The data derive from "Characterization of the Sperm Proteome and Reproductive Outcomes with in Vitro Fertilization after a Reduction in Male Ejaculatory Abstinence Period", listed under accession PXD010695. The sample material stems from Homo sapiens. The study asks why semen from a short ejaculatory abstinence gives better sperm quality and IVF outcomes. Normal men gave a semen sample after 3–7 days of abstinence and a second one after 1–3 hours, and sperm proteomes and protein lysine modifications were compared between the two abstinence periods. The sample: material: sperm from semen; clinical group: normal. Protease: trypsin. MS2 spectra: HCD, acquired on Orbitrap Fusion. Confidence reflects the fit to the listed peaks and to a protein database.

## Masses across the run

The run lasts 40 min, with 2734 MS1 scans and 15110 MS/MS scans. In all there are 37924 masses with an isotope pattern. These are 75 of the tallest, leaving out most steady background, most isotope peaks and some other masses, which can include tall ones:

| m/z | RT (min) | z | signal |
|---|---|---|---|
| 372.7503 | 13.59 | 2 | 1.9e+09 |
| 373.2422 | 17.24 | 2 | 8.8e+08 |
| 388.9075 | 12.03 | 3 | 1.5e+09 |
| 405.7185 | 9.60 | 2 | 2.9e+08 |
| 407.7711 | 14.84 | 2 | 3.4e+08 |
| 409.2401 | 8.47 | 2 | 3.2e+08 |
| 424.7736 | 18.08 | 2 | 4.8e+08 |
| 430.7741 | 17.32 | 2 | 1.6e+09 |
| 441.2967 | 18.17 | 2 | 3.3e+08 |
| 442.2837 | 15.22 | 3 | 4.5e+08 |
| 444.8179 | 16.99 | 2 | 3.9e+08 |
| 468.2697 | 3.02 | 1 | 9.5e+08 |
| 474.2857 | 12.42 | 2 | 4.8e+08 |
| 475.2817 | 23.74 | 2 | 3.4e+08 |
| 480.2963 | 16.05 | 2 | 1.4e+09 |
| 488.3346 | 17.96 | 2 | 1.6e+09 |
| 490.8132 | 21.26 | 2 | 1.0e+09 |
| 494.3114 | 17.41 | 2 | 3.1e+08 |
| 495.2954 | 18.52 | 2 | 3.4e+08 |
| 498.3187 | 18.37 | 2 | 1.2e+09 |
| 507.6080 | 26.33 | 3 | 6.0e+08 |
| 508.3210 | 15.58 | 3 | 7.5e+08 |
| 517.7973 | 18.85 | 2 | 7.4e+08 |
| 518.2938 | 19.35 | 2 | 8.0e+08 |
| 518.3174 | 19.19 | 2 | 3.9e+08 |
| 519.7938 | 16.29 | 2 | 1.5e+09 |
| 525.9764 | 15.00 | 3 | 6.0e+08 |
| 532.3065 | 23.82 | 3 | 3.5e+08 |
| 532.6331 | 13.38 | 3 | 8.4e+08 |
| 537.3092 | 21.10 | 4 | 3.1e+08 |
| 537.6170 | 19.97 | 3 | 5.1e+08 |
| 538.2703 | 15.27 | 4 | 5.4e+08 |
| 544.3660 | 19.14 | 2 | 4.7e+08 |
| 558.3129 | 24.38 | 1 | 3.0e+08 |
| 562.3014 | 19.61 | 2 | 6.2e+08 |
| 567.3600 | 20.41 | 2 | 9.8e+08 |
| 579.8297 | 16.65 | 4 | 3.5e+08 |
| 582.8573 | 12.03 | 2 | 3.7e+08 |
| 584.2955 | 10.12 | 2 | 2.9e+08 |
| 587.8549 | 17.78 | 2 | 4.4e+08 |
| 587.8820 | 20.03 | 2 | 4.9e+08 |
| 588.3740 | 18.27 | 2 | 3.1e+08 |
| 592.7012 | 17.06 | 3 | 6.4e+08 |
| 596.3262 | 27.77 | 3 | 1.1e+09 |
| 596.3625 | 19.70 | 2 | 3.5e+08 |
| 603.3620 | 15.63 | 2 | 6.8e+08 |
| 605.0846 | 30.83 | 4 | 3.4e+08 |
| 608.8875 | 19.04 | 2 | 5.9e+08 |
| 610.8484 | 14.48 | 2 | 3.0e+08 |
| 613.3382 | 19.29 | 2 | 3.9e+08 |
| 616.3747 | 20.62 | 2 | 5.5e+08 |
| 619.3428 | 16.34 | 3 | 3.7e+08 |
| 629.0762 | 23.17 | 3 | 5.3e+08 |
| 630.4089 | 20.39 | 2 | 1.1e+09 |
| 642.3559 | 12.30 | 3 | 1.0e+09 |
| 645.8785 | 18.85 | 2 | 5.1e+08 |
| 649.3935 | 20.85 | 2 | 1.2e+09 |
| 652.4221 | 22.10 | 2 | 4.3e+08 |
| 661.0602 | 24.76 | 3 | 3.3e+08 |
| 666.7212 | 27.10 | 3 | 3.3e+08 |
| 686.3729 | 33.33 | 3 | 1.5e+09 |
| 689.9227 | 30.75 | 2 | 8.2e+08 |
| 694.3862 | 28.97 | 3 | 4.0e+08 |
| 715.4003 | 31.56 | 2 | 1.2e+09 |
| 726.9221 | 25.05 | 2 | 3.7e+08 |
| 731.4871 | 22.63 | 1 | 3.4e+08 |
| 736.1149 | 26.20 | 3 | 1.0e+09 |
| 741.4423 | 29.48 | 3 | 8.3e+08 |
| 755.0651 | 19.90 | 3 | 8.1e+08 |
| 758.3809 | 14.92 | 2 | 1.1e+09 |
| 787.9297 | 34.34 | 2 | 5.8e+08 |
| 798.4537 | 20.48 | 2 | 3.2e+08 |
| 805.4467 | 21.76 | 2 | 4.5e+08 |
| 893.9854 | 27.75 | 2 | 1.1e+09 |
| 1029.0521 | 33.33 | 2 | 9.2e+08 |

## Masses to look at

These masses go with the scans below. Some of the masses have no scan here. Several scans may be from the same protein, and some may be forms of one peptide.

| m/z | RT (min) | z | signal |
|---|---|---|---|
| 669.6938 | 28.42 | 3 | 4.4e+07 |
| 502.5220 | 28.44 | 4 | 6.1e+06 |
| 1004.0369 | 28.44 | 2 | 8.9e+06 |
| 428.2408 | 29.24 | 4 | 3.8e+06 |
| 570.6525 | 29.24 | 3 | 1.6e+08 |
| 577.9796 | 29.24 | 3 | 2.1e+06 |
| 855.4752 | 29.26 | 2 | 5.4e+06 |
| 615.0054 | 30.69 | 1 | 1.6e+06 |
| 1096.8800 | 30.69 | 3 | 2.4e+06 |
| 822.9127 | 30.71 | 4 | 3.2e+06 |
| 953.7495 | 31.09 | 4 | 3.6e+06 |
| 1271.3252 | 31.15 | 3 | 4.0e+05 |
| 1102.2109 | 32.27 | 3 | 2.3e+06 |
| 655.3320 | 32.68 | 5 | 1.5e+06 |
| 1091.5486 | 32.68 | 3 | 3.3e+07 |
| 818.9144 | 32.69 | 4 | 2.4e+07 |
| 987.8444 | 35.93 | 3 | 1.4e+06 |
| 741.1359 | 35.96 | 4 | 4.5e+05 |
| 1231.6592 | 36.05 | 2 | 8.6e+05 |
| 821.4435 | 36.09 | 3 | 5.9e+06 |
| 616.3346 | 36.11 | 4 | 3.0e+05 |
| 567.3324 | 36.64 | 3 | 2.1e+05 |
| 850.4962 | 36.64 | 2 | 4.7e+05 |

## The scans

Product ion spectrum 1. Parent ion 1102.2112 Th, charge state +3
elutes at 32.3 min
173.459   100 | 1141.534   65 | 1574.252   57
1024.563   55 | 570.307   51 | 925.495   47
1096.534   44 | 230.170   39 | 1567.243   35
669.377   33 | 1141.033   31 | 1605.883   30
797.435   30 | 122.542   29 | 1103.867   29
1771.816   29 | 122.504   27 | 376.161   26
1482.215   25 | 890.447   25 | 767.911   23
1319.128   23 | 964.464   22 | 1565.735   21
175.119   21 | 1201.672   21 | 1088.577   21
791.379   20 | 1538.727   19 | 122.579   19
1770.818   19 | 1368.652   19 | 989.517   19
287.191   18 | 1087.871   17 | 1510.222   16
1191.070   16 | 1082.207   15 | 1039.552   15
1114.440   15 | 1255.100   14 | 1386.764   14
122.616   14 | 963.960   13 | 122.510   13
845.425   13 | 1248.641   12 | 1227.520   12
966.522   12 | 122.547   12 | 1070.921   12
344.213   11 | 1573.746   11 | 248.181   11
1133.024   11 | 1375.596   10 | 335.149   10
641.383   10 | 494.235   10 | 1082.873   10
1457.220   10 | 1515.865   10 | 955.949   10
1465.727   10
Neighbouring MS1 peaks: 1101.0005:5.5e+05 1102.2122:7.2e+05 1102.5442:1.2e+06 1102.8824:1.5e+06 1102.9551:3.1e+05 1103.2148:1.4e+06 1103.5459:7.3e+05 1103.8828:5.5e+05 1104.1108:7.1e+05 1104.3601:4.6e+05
Possible sequences:
1) [+229.1629]-GGPEVQQVPAGERPLWFIC[+57.0215]SGMGTQW[+31.9898]R 0.40
Annotation:
175.119	y1
230.170	whole tag
287.191	b1
344.213	b2
376.161	y2-NH3
570.307	b4
641.383	a5
669.377	b5
767.911	b13++
797.435	b6
925.495	b7
963.960	y15++
964.464	y15++ M+1
1024.563	b8
1039.552	b17++
1096.534	precursor-NH3+++
1114.440	y9
1141.033	y19++
1141.534	y19++ M+1
1227.520	y10
1770.818	y14
1771.816	y14 M+1

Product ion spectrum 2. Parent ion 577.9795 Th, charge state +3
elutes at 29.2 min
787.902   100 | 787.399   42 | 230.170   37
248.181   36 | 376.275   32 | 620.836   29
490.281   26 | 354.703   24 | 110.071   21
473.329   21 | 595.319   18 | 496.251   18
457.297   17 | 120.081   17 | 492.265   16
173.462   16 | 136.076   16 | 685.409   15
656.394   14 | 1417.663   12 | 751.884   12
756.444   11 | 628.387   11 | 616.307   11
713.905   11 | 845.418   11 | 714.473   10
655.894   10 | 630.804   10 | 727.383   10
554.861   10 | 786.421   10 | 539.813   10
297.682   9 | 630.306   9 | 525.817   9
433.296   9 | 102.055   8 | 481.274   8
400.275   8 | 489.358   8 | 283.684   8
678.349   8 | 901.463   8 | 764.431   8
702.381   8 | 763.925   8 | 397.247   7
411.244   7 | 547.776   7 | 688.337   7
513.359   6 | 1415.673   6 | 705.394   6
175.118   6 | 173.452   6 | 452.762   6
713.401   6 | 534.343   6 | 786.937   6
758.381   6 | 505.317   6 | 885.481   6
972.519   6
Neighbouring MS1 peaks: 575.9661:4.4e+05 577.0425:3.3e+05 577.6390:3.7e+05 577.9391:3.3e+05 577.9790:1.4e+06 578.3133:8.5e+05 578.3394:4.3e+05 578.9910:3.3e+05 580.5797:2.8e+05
Possible sequences: no reliable match

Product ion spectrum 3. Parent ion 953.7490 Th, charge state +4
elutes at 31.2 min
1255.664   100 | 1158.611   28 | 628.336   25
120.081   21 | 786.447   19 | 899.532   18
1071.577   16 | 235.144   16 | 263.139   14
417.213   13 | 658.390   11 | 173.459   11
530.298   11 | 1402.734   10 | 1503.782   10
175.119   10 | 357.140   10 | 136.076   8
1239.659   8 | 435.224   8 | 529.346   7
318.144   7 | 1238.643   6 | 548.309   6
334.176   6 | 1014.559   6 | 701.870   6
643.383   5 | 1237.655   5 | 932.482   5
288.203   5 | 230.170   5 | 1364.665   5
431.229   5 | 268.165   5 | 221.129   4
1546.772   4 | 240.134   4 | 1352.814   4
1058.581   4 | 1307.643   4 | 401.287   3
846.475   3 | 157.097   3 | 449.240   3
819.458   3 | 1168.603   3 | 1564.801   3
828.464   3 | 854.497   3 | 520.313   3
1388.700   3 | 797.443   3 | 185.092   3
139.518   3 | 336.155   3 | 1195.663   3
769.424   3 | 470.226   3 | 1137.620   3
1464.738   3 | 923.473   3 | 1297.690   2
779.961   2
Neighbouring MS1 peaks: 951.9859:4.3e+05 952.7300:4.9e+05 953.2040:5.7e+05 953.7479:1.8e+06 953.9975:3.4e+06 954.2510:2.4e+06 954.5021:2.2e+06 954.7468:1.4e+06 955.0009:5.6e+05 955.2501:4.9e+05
Possible sequences:
1) VYATILNAGTNTDGFK[+229.1629]EQGVTFPSGDIQEQLIR 0.99
Annotation:
120.081	immonium F
136.076	immonium Y
157.097	internal-GV
175.119	y1
185.092	internal-PS
230.170	whole tag
235.144	a2
263.139	b2
288.203	y2
318.144	internal-YAT-H2O
334.176	b3
336.155	internal-YAT
357.140	internal-PSGD
401.287	y3
417.213	b4-H2O
435.224	b4
449.240	internal-YATI
470.226	internal-PSGDI
520.313	a5
529.346	y4
530.298	b5-H2O
548.309	b5
628.336	y11++
643.383	b6-H2O
658.390	y5
701.870	y12++
769.424	y6-NH3
786.447	y6
828.464	b8-H2O
846.475	b8
899.532	y7
1014.559	y8
1071.577	y9
1137.620	y18++
1158.611	y10
1237.655	y11-H2O
1238.643	y11-NH3
1239.659	y20++
1255.664	y11
1402.734	y12
1503.782	y13

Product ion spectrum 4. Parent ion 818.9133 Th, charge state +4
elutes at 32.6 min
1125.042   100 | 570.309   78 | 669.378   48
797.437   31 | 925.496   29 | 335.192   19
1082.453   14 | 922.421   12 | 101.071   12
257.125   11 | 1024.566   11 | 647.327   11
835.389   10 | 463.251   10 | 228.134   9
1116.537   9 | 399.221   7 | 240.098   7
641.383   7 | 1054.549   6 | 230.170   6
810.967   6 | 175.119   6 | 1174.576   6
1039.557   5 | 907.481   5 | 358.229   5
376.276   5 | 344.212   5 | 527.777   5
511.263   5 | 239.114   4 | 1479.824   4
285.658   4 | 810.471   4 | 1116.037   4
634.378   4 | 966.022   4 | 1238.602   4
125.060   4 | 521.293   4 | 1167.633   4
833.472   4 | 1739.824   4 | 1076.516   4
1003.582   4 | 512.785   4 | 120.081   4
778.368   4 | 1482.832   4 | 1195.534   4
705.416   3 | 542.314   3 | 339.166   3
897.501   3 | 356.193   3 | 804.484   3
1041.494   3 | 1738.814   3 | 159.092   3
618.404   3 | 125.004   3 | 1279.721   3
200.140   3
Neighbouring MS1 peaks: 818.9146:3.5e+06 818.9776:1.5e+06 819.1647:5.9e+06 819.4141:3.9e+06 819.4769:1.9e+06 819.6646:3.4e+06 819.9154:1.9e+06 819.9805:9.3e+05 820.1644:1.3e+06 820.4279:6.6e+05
Possible sequences:
1) [+229.1629]-GGPEVQQVPAGERPLWFIC[+57.0215]SGMGTQWR 0.99
Annotation:
101.071	immonium Q
120.081	immonium F
159.092	immonium W
175.119	y1
200.140	internal-VQ-CO
228.134	internal-VQ
230.170	whole tag
257.125	internal-QQ
344.212	b2
356.193	internal-VQQ
511.263	internal-PAGER
542.314	a4
570.309	b4
641.383	a5
647.327	y5
669.378	b5
778.368	y6
797.437	b6
835.389	y7
897.501	a7
907.481	b7-H2O
922.421	y8
925.496	b7
966.022	b16++
1024.566	b8
1039.557	b17++
1076.516	y18++
1082.453	y9
1116.037	y19-H2O++
1116.537	y19-NH3++
1125.042	y19++
1174.576	y20++
1195.534	y10
1238.602	y21++
1738.814	y14
1739.824	y14 M+1

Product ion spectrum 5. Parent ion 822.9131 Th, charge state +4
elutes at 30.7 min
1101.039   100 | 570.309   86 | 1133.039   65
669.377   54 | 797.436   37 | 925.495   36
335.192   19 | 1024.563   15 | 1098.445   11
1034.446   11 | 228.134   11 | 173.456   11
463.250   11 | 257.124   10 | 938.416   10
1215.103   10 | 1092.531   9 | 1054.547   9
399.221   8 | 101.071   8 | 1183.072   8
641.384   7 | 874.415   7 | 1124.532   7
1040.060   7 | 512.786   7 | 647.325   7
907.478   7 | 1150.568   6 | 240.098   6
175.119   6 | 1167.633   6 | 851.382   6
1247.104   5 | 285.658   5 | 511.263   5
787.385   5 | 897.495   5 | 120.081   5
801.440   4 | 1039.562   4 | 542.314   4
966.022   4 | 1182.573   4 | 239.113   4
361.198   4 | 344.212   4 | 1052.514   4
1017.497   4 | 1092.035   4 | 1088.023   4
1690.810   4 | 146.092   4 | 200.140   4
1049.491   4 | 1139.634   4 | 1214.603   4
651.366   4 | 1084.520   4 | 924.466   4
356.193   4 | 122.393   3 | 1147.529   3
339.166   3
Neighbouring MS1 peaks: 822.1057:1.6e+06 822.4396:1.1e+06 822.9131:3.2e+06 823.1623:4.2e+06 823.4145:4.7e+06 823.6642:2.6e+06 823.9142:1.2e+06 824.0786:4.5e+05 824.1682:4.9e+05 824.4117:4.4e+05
Relative to scan 4, this peptide measures about 16.00 Da heavier. Shared peaks include scan 4's b5, b6, b7, b8, b16++, b17++, y1 and y5. Moved by the same mass, divided by the ion's charge: that scan's y7 to 851.382, y8 to 938.416, y9 to 1098.445, y18++ to 1084.520, y19++ to 1133.039.
Possible sequences:
1) [+229.1629]-GGPEVQQVPAGERPLWFIC[+57.0215]SGM[+15.9949]GTQWR 0.99
Annotation:
101.071	immonium Q
120.081	immonium F
175.119	y1
200.140	internal-VQ-CO
228.134	internal-VQ
257.124	internal-QQ
344.212	b2
356.193	internal-VQQ
361.198	y2
511.263	internal-PAGER
542.314	a4
570.309	b4
641.384	a5
647.325	y5
651.366	b5-H2O
669.377	b5
787.385	y7-CH4SO
797.436	b6
851.382	y7
874.415	y8-CH4SO
897.495	a7
907.478	b7-H2O
925.495	b7
938.416	y8
966.022	b16++
1024.563	b8
1034.446	y9-CH4SO
1039.562	b17++
1040.060	b17++ M+1
1052.514	y18-CH4SO++
1084.520	y18++
1098.445	y9
1101.039	y19-CH4SO++
1124.532	y19-NH3++
1133.039	y19++
1147.529	y10-CH4SO
1150.568	y20-CH4SO++
1182.573	y20++
1183.072	y20++ M+1
1690.810	y14-CH4SO

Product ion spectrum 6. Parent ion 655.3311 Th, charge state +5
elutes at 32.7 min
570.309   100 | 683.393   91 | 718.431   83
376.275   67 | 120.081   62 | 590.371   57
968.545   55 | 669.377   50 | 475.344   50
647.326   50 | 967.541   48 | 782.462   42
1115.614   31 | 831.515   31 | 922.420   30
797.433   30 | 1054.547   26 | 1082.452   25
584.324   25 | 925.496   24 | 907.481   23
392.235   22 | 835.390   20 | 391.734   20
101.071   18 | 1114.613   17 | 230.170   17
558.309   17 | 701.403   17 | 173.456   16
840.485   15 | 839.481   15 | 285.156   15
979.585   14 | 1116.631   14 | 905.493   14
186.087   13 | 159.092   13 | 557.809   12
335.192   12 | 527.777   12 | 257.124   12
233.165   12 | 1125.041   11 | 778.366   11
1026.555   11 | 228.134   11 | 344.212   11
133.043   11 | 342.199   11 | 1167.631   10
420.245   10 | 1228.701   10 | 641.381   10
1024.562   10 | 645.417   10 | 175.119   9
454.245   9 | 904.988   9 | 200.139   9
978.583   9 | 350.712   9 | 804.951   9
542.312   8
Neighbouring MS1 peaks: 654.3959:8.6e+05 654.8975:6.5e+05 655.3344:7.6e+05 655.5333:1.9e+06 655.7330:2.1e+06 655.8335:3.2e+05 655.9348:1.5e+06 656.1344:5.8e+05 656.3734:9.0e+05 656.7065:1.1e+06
Same neutral mass as scan 4, at another charge and at about the same time. Shared peaks include scan 4's b8, y1, y5, y6, y7, y8, y9 and y19++.
Possible sequences:
1) [+229.1629]-GGPEVQQVPAGERPLWFIC[+57.0215]SGMGTQWR 0.90
Annotation:
101.071	immonium Q
120.081	immonium F
133.043	immonium C(cam)
159.092	immonium W
175.119	y1
230.170	whole tag
344.212	b2
542.312	a4
570.309	b4
641.381	a5
647.326	y5
669.377	b5
778.366	y6
797.433	b6
835.390	y7
907.481	b7-H2O
922.420	y8
925.496	b7
1024.562	b8
1082.452	y9
1125.041	y19++

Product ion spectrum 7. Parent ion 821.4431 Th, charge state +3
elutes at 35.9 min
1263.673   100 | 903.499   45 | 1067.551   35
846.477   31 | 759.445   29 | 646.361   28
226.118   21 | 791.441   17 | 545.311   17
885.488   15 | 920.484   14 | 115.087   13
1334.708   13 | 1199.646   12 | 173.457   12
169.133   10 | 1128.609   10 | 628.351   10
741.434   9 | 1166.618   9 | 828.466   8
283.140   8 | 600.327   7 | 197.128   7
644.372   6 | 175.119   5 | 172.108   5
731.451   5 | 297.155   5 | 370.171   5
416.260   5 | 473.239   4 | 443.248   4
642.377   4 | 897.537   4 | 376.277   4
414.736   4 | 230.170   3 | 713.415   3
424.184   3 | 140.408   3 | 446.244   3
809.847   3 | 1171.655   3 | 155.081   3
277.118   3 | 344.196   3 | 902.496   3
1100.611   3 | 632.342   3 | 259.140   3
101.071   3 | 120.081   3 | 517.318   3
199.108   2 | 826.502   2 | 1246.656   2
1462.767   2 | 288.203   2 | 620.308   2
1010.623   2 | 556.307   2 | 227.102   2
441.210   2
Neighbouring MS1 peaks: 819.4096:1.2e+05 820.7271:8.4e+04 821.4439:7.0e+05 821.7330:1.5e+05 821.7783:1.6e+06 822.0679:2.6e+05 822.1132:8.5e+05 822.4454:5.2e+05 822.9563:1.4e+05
Possible sequences:
1) [+229.1629]-DTVTISGPQAPVFEFVEQLR 0.99
Annotation:
101.071	immonium Q
120.081	immonium F
155.081	internal-GP
169.133	internal-PV-CO
175.119	y1
197.128	internal-PV
226.118	internal-PQ
230.170	whole tag
277.118	internal-FE
283.140	internal-GPQ
288.203	y2
297.155	internal-PQA
344.196	internal-PVF
370.171	internal-SGPQ
416.260	y3
424.184	internal-FEF
446.244	b2
473.239	internal-PVFE
517.318	a3
545.311	b3
620.308	internal-PVFEF
628.351	b4-H2O
632.342	y10++
644.372	y5
646.361	b4
731.451	a5
741.434	b5-H2O
759.445	b5
791.441	y6
828.466	b6-H2O
846.477	b6
885.488	b7-H2O
903.499	b7
920.484	y7
1067.551	y8
1100.611	a9
1128.609	b9
1166.618	y9
1171.655	a10
1199.646	b10
1246.656	y10-NH3
1263.673	y10
1334.708	y11
1462.767	y12

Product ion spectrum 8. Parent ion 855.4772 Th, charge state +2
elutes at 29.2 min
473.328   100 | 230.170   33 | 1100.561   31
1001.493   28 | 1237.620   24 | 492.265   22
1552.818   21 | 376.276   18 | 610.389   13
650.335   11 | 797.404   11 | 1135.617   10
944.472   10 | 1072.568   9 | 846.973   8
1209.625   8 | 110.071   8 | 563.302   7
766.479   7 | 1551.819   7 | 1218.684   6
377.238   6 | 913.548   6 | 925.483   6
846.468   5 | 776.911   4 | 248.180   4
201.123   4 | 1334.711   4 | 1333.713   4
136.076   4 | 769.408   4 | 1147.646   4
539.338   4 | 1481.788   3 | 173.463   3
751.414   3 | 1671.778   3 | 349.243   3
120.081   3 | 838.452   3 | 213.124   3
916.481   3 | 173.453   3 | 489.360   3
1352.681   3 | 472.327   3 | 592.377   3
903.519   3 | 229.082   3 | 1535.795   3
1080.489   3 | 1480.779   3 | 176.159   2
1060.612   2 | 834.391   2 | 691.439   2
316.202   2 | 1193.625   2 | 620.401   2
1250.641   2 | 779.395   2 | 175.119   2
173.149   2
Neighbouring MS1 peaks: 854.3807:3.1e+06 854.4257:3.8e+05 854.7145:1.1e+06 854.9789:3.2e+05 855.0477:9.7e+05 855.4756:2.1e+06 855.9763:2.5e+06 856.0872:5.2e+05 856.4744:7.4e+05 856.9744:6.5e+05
Possible sequences:
1) [+229.1629]-FDASFFGVHPK[+229.1629] 0.99
Annotation:
110.071	immonium H
120.081	immonium F
230.170	whole tag
349.243	a1
376.276	y1
377.238	b1
473.328	y2
492.265	b2
563.302	b3
592.377	y3-H2O
610.389	y3
650.335	b4
766.479	y5
769.408	a5
779.395	b5-H2O
797.404	b5
846.468	precursor-H2O++
846.973	precursor-H2O++ M+1
913.548	y6
916.481	a6
944.472	b6
1001.493	b7
1060.612	y7
1072.568	a8
1100.561	b8
1147.646	y8
1209.625	a9
1218.684	y9
1237.620	b9
1333.713	y10
1334.711	y10 M+1

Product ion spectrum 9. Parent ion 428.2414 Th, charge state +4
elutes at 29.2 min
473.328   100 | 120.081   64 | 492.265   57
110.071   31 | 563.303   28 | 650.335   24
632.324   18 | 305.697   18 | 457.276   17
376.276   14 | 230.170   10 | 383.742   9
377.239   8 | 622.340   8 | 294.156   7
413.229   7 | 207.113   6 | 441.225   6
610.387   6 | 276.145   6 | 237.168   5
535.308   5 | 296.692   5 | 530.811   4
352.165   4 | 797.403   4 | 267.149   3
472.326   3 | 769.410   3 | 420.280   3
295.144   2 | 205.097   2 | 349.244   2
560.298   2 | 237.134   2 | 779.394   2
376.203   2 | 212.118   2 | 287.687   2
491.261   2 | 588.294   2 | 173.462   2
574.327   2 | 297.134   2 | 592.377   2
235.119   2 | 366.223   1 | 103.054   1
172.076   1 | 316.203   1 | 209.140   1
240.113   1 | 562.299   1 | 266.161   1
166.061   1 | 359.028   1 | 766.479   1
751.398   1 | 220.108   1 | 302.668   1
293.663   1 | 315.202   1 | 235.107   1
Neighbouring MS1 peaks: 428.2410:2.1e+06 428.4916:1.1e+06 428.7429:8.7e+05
The same neutral mass as scan 8, in a different charge state and at about the same time. Shared peaks include that scan's b2, b3, b4, b5, y1, y2, y3 and y5.
Possible sequences:
1) [+229.1629]-FDASFFGVHPK[+229.1629] 0.99
Annotation:
110.071	immonium H
120.081	immonium F
205.097	internal-FG
207.113	internal-SF-CO
209.140	internal-VH-CO
230.170	whole tag
235.107	internal-SF
235.119	internal-HP
237.134	internal-VH
237.168	y2++
267.149	internal-FF-CO
294.156	internal-GVH
295.144	internal-FF
305.697	y3++
349.244	a1
352.165	internal-FFG
376.276	y1
377.239	b1
383.742	y5++
441.225	internal-FGVH
457.276	y6++
473.328	y2
492.265	b2
530.811	y7++
535.308	a3
563.303	b3
574.327	y8++
592.377	y3-H2O
610.387	y3
622.340	a4
632.324	b4-H2O
650.335	b4
766.479	y5
769.410	a5
779.394	b5-H2O
797.403	b5

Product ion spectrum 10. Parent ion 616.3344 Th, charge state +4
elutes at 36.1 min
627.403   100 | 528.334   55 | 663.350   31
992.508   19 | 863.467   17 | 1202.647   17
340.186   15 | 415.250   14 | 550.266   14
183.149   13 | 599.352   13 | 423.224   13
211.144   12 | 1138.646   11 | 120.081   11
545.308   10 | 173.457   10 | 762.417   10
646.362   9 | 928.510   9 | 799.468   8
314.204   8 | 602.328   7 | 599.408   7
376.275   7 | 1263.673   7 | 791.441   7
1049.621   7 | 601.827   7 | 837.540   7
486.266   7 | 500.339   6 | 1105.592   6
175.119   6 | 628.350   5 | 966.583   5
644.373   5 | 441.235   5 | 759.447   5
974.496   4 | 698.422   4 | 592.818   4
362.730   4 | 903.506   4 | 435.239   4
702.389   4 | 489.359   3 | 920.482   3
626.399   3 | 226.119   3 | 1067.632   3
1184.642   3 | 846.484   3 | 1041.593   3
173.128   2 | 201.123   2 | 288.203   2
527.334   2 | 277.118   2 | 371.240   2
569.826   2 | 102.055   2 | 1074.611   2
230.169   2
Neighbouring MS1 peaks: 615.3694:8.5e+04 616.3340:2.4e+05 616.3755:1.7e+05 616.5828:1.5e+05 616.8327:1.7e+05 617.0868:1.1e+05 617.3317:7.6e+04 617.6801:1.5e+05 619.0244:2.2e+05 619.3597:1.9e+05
The same neutral mass as scan 7, in a different charge state and at about the same time. Shared peaks include scan 7's b6, b7, y1, y2, y5, y6, y7 and y10.
Possible sequences:
1) [+229.1629]-DTVTISGPQAPVFEFVEQLR 0.90
Annotation:
102.055	immonium E
120.081	immonium F
175.119	y1
230.169	whole tag
288.203	y2
545.308	b3
628.350	b4-H2O
644.373	y5
646.362	b4
759.447	b5
791.441	y6
846.484	b6
903.506	b7
920.482	y7
1263.673	y10

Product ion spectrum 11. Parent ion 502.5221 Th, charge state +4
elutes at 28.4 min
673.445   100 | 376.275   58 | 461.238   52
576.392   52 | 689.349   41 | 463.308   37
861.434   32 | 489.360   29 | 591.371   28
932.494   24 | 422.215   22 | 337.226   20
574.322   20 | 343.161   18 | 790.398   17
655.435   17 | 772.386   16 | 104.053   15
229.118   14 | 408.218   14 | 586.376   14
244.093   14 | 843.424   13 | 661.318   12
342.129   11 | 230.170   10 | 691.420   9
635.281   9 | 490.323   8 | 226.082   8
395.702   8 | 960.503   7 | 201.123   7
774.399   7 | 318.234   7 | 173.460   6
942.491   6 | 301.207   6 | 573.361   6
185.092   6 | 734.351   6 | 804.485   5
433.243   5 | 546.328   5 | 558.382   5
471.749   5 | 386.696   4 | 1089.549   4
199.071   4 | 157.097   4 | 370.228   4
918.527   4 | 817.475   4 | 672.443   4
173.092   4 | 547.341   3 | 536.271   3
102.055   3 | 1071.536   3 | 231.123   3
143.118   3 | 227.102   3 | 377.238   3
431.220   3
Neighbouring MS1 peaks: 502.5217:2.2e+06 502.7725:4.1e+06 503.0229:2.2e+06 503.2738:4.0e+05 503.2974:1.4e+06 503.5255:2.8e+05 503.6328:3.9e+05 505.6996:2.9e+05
Possible sequences:
1) [+229.1629]-AC[+57.0215]LDTAVENMPSLK[+229.1629] 0.99
Annotation:
102.055	immonium E
104.053	immonium M
157.097	internal-PS-CO
173.092	internal-TA
185.092	internal-PS
201.123	internal-SL
226.082	internal-EN-H2O
229.118	internal-LD
230.170	whole tag
244.093	internal-EN
301.207	b1
337.226	y4++
343.161	internal-VEN
376.275	y1
433.243	a2
461.238	b2
489.360	y2
546.328	a3
558.382	y3-H2O
574.322	b3
576.392	y3
655.435	y4-H2O
673.445	y4
689.349	b4
772.386	b5-H2O
790.398	b5
804.485	y5
843.424	b6-H2O
861.434	b6
918.527	y6
942.491	b7-H2O
960.503	b7
1071.536	b8-H2O
1089.549	b8
Probable co-eluting peptide: [+229.1629]-EGMNIVEAMER (3+), giving y5 635.281, b4 661.318, y6 734.351, b5 774.399

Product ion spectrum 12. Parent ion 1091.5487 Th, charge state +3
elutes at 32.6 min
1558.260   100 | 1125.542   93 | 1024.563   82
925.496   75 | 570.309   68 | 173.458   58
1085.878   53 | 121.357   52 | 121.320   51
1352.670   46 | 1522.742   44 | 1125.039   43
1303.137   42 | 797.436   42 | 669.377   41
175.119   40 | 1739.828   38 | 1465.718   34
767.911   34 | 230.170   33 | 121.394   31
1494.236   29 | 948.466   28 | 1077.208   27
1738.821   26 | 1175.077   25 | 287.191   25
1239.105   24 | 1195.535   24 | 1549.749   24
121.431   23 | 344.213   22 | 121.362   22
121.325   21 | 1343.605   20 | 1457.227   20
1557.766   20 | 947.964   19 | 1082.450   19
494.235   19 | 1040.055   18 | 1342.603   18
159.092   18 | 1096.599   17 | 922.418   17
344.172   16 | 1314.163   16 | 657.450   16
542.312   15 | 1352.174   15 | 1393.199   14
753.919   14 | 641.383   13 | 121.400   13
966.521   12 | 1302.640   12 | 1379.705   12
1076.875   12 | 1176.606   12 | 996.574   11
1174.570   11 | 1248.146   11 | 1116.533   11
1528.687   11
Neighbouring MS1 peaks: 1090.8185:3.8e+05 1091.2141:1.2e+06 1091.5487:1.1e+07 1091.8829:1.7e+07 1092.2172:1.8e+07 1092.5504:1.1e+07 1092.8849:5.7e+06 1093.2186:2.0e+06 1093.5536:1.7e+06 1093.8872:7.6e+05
The same neutral mass as scan 4, in a different charge state and at about the same time. The peaks in common include that scan's b8, y1, y8, y9, y10, y14, y19++ and y20++.
Possible sequences:
1) [+229.1629]-GGPEVQQVPAGERPLWFIC[+57.0215]SGMGTQWR 0.99
Annotation:
159.092	immonium W
175.119	y1
230.170	whole tag
287.191	b1
344.172	y2-NH3
344.213	b2
542.312	a4
570.309	b4
641.383	a5
669.377	b5
767.911	b13++
797.436	b6
922.418	y8
925.496	b7
947.964	y15++
948.466	y15++ M+1
996.574	a8
1024.563	b8
1082.450	y9
1085.878	precursor-NH3+++
1116.533	y19-NH3++
1125.039	y19++
1125.542	y19++ M+1
1174.570	y20++
1175.077	y20++ M+1
1195.535	y10
1248.146	b21++
1302.640	y22++
1342.603	y11
1343.605	y11 M+1
1352.174	y23++
1352.670	y23++ M+1
1528.687	y12
1549.749	b26++
1738.821	y14
1739.828	y14 M+1

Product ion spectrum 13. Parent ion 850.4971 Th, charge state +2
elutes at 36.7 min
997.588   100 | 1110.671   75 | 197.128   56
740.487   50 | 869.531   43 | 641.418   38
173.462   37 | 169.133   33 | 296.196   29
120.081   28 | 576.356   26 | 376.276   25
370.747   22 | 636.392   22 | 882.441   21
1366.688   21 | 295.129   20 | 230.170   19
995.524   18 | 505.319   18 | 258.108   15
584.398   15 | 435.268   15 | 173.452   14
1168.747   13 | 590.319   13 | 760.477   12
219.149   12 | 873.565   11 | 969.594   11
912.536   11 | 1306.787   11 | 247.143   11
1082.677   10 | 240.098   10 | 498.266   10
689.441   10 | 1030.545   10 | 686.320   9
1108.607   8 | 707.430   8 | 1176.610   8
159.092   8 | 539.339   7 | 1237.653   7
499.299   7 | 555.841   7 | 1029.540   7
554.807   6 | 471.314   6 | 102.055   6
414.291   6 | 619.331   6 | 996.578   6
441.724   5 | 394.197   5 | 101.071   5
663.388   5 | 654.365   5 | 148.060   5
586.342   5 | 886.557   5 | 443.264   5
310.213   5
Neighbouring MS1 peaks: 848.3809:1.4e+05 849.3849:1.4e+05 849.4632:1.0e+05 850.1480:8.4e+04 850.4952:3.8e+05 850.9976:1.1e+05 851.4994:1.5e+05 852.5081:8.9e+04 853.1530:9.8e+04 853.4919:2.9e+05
Possible sequences:
1) [+229.1629]-ALGLGVEQLPVVFE 0.99
Annotation:
101.071	immonium Q
102.055	immonium E
120.081	immonium F
148.060	y1
230.170	whole tag
295.129	y2
296.196	internal-PVV
310.213	internal-LPV
394.197	y3
414.291	b2
443.264	internal-PVVF
471.314	b3
584.398	b4
590.319	y5
641.418	b5
740.487	b6
869.531	b7
969.594	a8
997.588	b8
1082.677	a9
1110.671	b9
1306.787	b11

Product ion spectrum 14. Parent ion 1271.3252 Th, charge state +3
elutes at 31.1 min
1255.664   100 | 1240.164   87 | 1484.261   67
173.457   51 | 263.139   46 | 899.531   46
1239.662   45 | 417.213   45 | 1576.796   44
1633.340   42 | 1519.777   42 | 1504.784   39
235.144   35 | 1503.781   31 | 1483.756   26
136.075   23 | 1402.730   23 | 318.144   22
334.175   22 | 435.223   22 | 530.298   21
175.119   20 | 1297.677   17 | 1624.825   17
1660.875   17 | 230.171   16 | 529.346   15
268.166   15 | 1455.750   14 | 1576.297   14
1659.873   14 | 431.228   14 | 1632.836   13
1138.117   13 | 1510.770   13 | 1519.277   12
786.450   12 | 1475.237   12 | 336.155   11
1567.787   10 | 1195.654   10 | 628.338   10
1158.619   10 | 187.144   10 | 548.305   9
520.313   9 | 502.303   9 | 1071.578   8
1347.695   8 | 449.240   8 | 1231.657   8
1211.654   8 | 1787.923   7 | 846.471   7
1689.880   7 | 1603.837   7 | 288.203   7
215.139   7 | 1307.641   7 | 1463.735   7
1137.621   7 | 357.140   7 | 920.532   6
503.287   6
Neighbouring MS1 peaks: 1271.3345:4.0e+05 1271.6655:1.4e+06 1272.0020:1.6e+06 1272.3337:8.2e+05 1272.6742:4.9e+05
The same neutral mass as scan 3, in a different charge state and at about the same time. Recurring here: that scan's y9, y10, y11, y11++, y12, y13, y18++ and y20++.
Possible sequences:
1) VYATILNAGTNTDGFK[+229.1629]EQGVTFPSGDIQEQLIR 0.99
Annotation:
136.075	immonium Y
175.119	y1
187.144	internal-TI-CO
215.139	internal-TI
230.171	whole tag
235.144	a2
263.139	b2
288.203	y2
318.144	internal-YAT-H2O
334.175	b3
336.155	internal-YAT
357.140	internal-PSGD
417.213	b4-H2O
435.223	b4
449.240	internal-YATI
520.313	a5
529.346	y4
530.298	b5-H2O
548.305	b5
628.338	y11++
786.450	y6
846.471	b8
899.531	y7
1071.578	y9
1137.621	y18++
1138.117	y18++ M+1
1158.619	y10
1239.662	y20++
1240.164	y20++ M+1
1255.664	y11
1347.695	y22++
1402.730	y12
1475.237	y25-NH3++
1483.756	y25++
1484.261	y25++ M+1
1503.781	y13
1504.784	y13 M+1
1510.770	y26-NH3++
1519.277	y26++
1519.777	y26++ M+1
1567.787	y27-NH3++
1576.297	y27++
1576.796	y27++ M+1
1632.836	y28++
1633.340	y28++ M+1
1659.873	y15
1660.875	y15 M+1
1787.923	y16

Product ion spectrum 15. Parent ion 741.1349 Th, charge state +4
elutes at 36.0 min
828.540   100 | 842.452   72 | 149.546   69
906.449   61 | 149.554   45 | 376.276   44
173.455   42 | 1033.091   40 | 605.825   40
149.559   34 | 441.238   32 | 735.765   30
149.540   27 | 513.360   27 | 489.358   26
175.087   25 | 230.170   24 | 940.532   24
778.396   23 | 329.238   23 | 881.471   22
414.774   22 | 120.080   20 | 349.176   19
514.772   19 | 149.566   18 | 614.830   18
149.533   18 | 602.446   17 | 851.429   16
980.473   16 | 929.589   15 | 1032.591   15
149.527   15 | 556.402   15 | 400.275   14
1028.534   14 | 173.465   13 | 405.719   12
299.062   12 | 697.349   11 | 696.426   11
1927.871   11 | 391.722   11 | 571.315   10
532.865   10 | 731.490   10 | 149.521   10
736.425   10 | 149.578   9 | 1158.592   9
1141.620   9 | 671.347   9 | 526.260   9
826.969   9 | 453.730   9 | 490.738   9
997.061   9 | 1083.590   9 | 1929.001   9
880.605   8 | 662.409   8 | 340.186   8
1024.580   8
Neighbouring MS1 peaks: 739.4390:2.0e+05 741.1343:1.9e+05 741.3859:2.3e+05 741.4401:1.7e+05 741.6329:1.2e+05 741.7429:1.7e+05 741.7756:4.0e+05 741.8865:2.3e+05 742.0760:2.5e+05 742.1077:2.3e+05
Possible sequences:
1) [+229.1629]-HSQDLAFLSMLNDIAAVPATAM[+15.9949]PFR 0.90
Annotation:
120.080	immonium F
230.170	whole tag
349.176	b4++
405.719	b5++
441.238	b6++
453.730	y8++
514.772	b7++
571.315	b8++
605.825	b9-H2O++
614.830	b9++
671.347	b10-H2O++
697.349	b4
842.452	y8-CH4SO
851.429	b13++
881.471	b6
906.449	y8
1028.534	b7
1083.590	y11-CH4SO
1141.620	b8

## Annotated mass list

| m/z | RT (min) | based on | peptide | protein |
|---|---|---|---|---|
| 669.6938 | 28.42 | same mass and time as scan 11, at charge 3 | [+229.1629]-AC[+57.0215]LDTAVENMPSLK[+229.1629] | FASN |
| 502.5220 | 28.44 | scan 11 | [+229.1629]-AC[+57.0215]LDTAVENMPSLK[+229.1629] | FASN |
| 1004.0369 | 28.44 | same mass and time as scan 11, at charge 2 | [+229.1629]-AC[+57.0215]LDTAVENMPSLK[+229.1629] | FASN |
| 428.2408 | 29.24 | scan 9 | [+229.1629]-FDASFFGVHPK[+229.1629] | FASN |
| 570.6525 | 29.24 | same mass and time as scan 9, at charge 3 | [+229.1629]-FDASFFGVHPK[+229.1629] | FASN |
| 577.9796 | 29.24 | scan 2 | not assigned | - |
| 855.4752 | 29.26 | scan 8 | [+229.1629]-FDASFFGVHPK[+229.1629] | FASN |
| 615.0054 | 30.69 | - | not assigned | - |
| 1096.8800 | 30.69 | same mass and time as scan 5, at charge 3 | [+229.1629]-GGPEVQQVPAGERPLWFIC[+57.0215]SGM[+15.9949]GTQWR | FASN |
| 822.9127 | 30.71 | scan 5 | [+229.1629]-GGPEVQQVPAGERPLWFIC[+57.0215]SGM[+15.9949]GTQWR | FASN |
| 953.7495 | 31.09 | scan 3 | VYATILNAGTNTDGFK[+229.1629]EQGVTFPSGDIQEQLIR | FASN |
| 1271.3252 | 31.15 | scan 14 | VYATILNAGTNTDGFK[+229.1629]EQGVTFPSGDIQEQLIR | FASN |
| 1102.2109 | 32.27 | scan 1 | [+229.1629]-GGPEVQQVPAGERPLWFIC[+57.0215]SGMGTQW[+31.9898]R (only a guess) | FASN, if the peptide is right |
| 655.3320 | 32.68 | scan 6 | [+229.1629]-GGPEVQQVPAGERPLWFIC[+57.0215]SGMGTQWR | FASN |
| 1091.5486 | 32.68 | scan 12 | [+229.1629]-GGPEVQQVPAGERPLWFIC[+57.0215]SGMGTQWR | FASN |
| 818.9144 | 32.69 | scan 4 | [+229.1629]-GGPEVQQVPAGERPLWFIC[+57.0215]SGMGTQWR | FASN |
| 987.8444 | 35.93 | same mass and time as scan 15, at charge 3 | [+229.1629]-HSQDLAFLSMLNDIAAVPATAM[+15.9949]PFR | FASN |
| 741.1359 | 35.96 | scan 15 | [+229.1629]-HSQDLAFLSMLNDIAAVPATAM[+15.9949]PFR | FASN |
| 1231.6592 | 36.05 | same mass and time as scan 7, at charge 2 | [+229.1629]-DTVTISGPQAPVFEFVEQLR | FASN |
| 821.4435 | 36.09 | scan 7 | [+229.1629]-DTVTISGPQAPVFEFVEQLR | FASN |
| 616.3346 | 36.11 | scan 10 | [+229.1629]-DTVTISGPQAPVFEFVEQLR | FASN |
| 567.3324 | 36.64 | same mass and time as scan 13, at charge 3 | [+229.1629]-ALGLGVEQLPVVFE | FASN |
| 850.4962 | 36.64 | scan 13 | [+229.1629]-ALGLGVEQLPVVFE | FASN |

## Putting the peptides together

- Scans 3, 4, 5, 6, 7, 8, 9, 10, 11, 12, 13, 14 and 15: 7 peptides of Fatty acid synthase (FASN, P49327). These scans cover residues 60-70, 242-274, 444-468, 478-504, 647-666, 902-915 and 1226-1239 of its 2511 residues. Scan 1 may belong here too.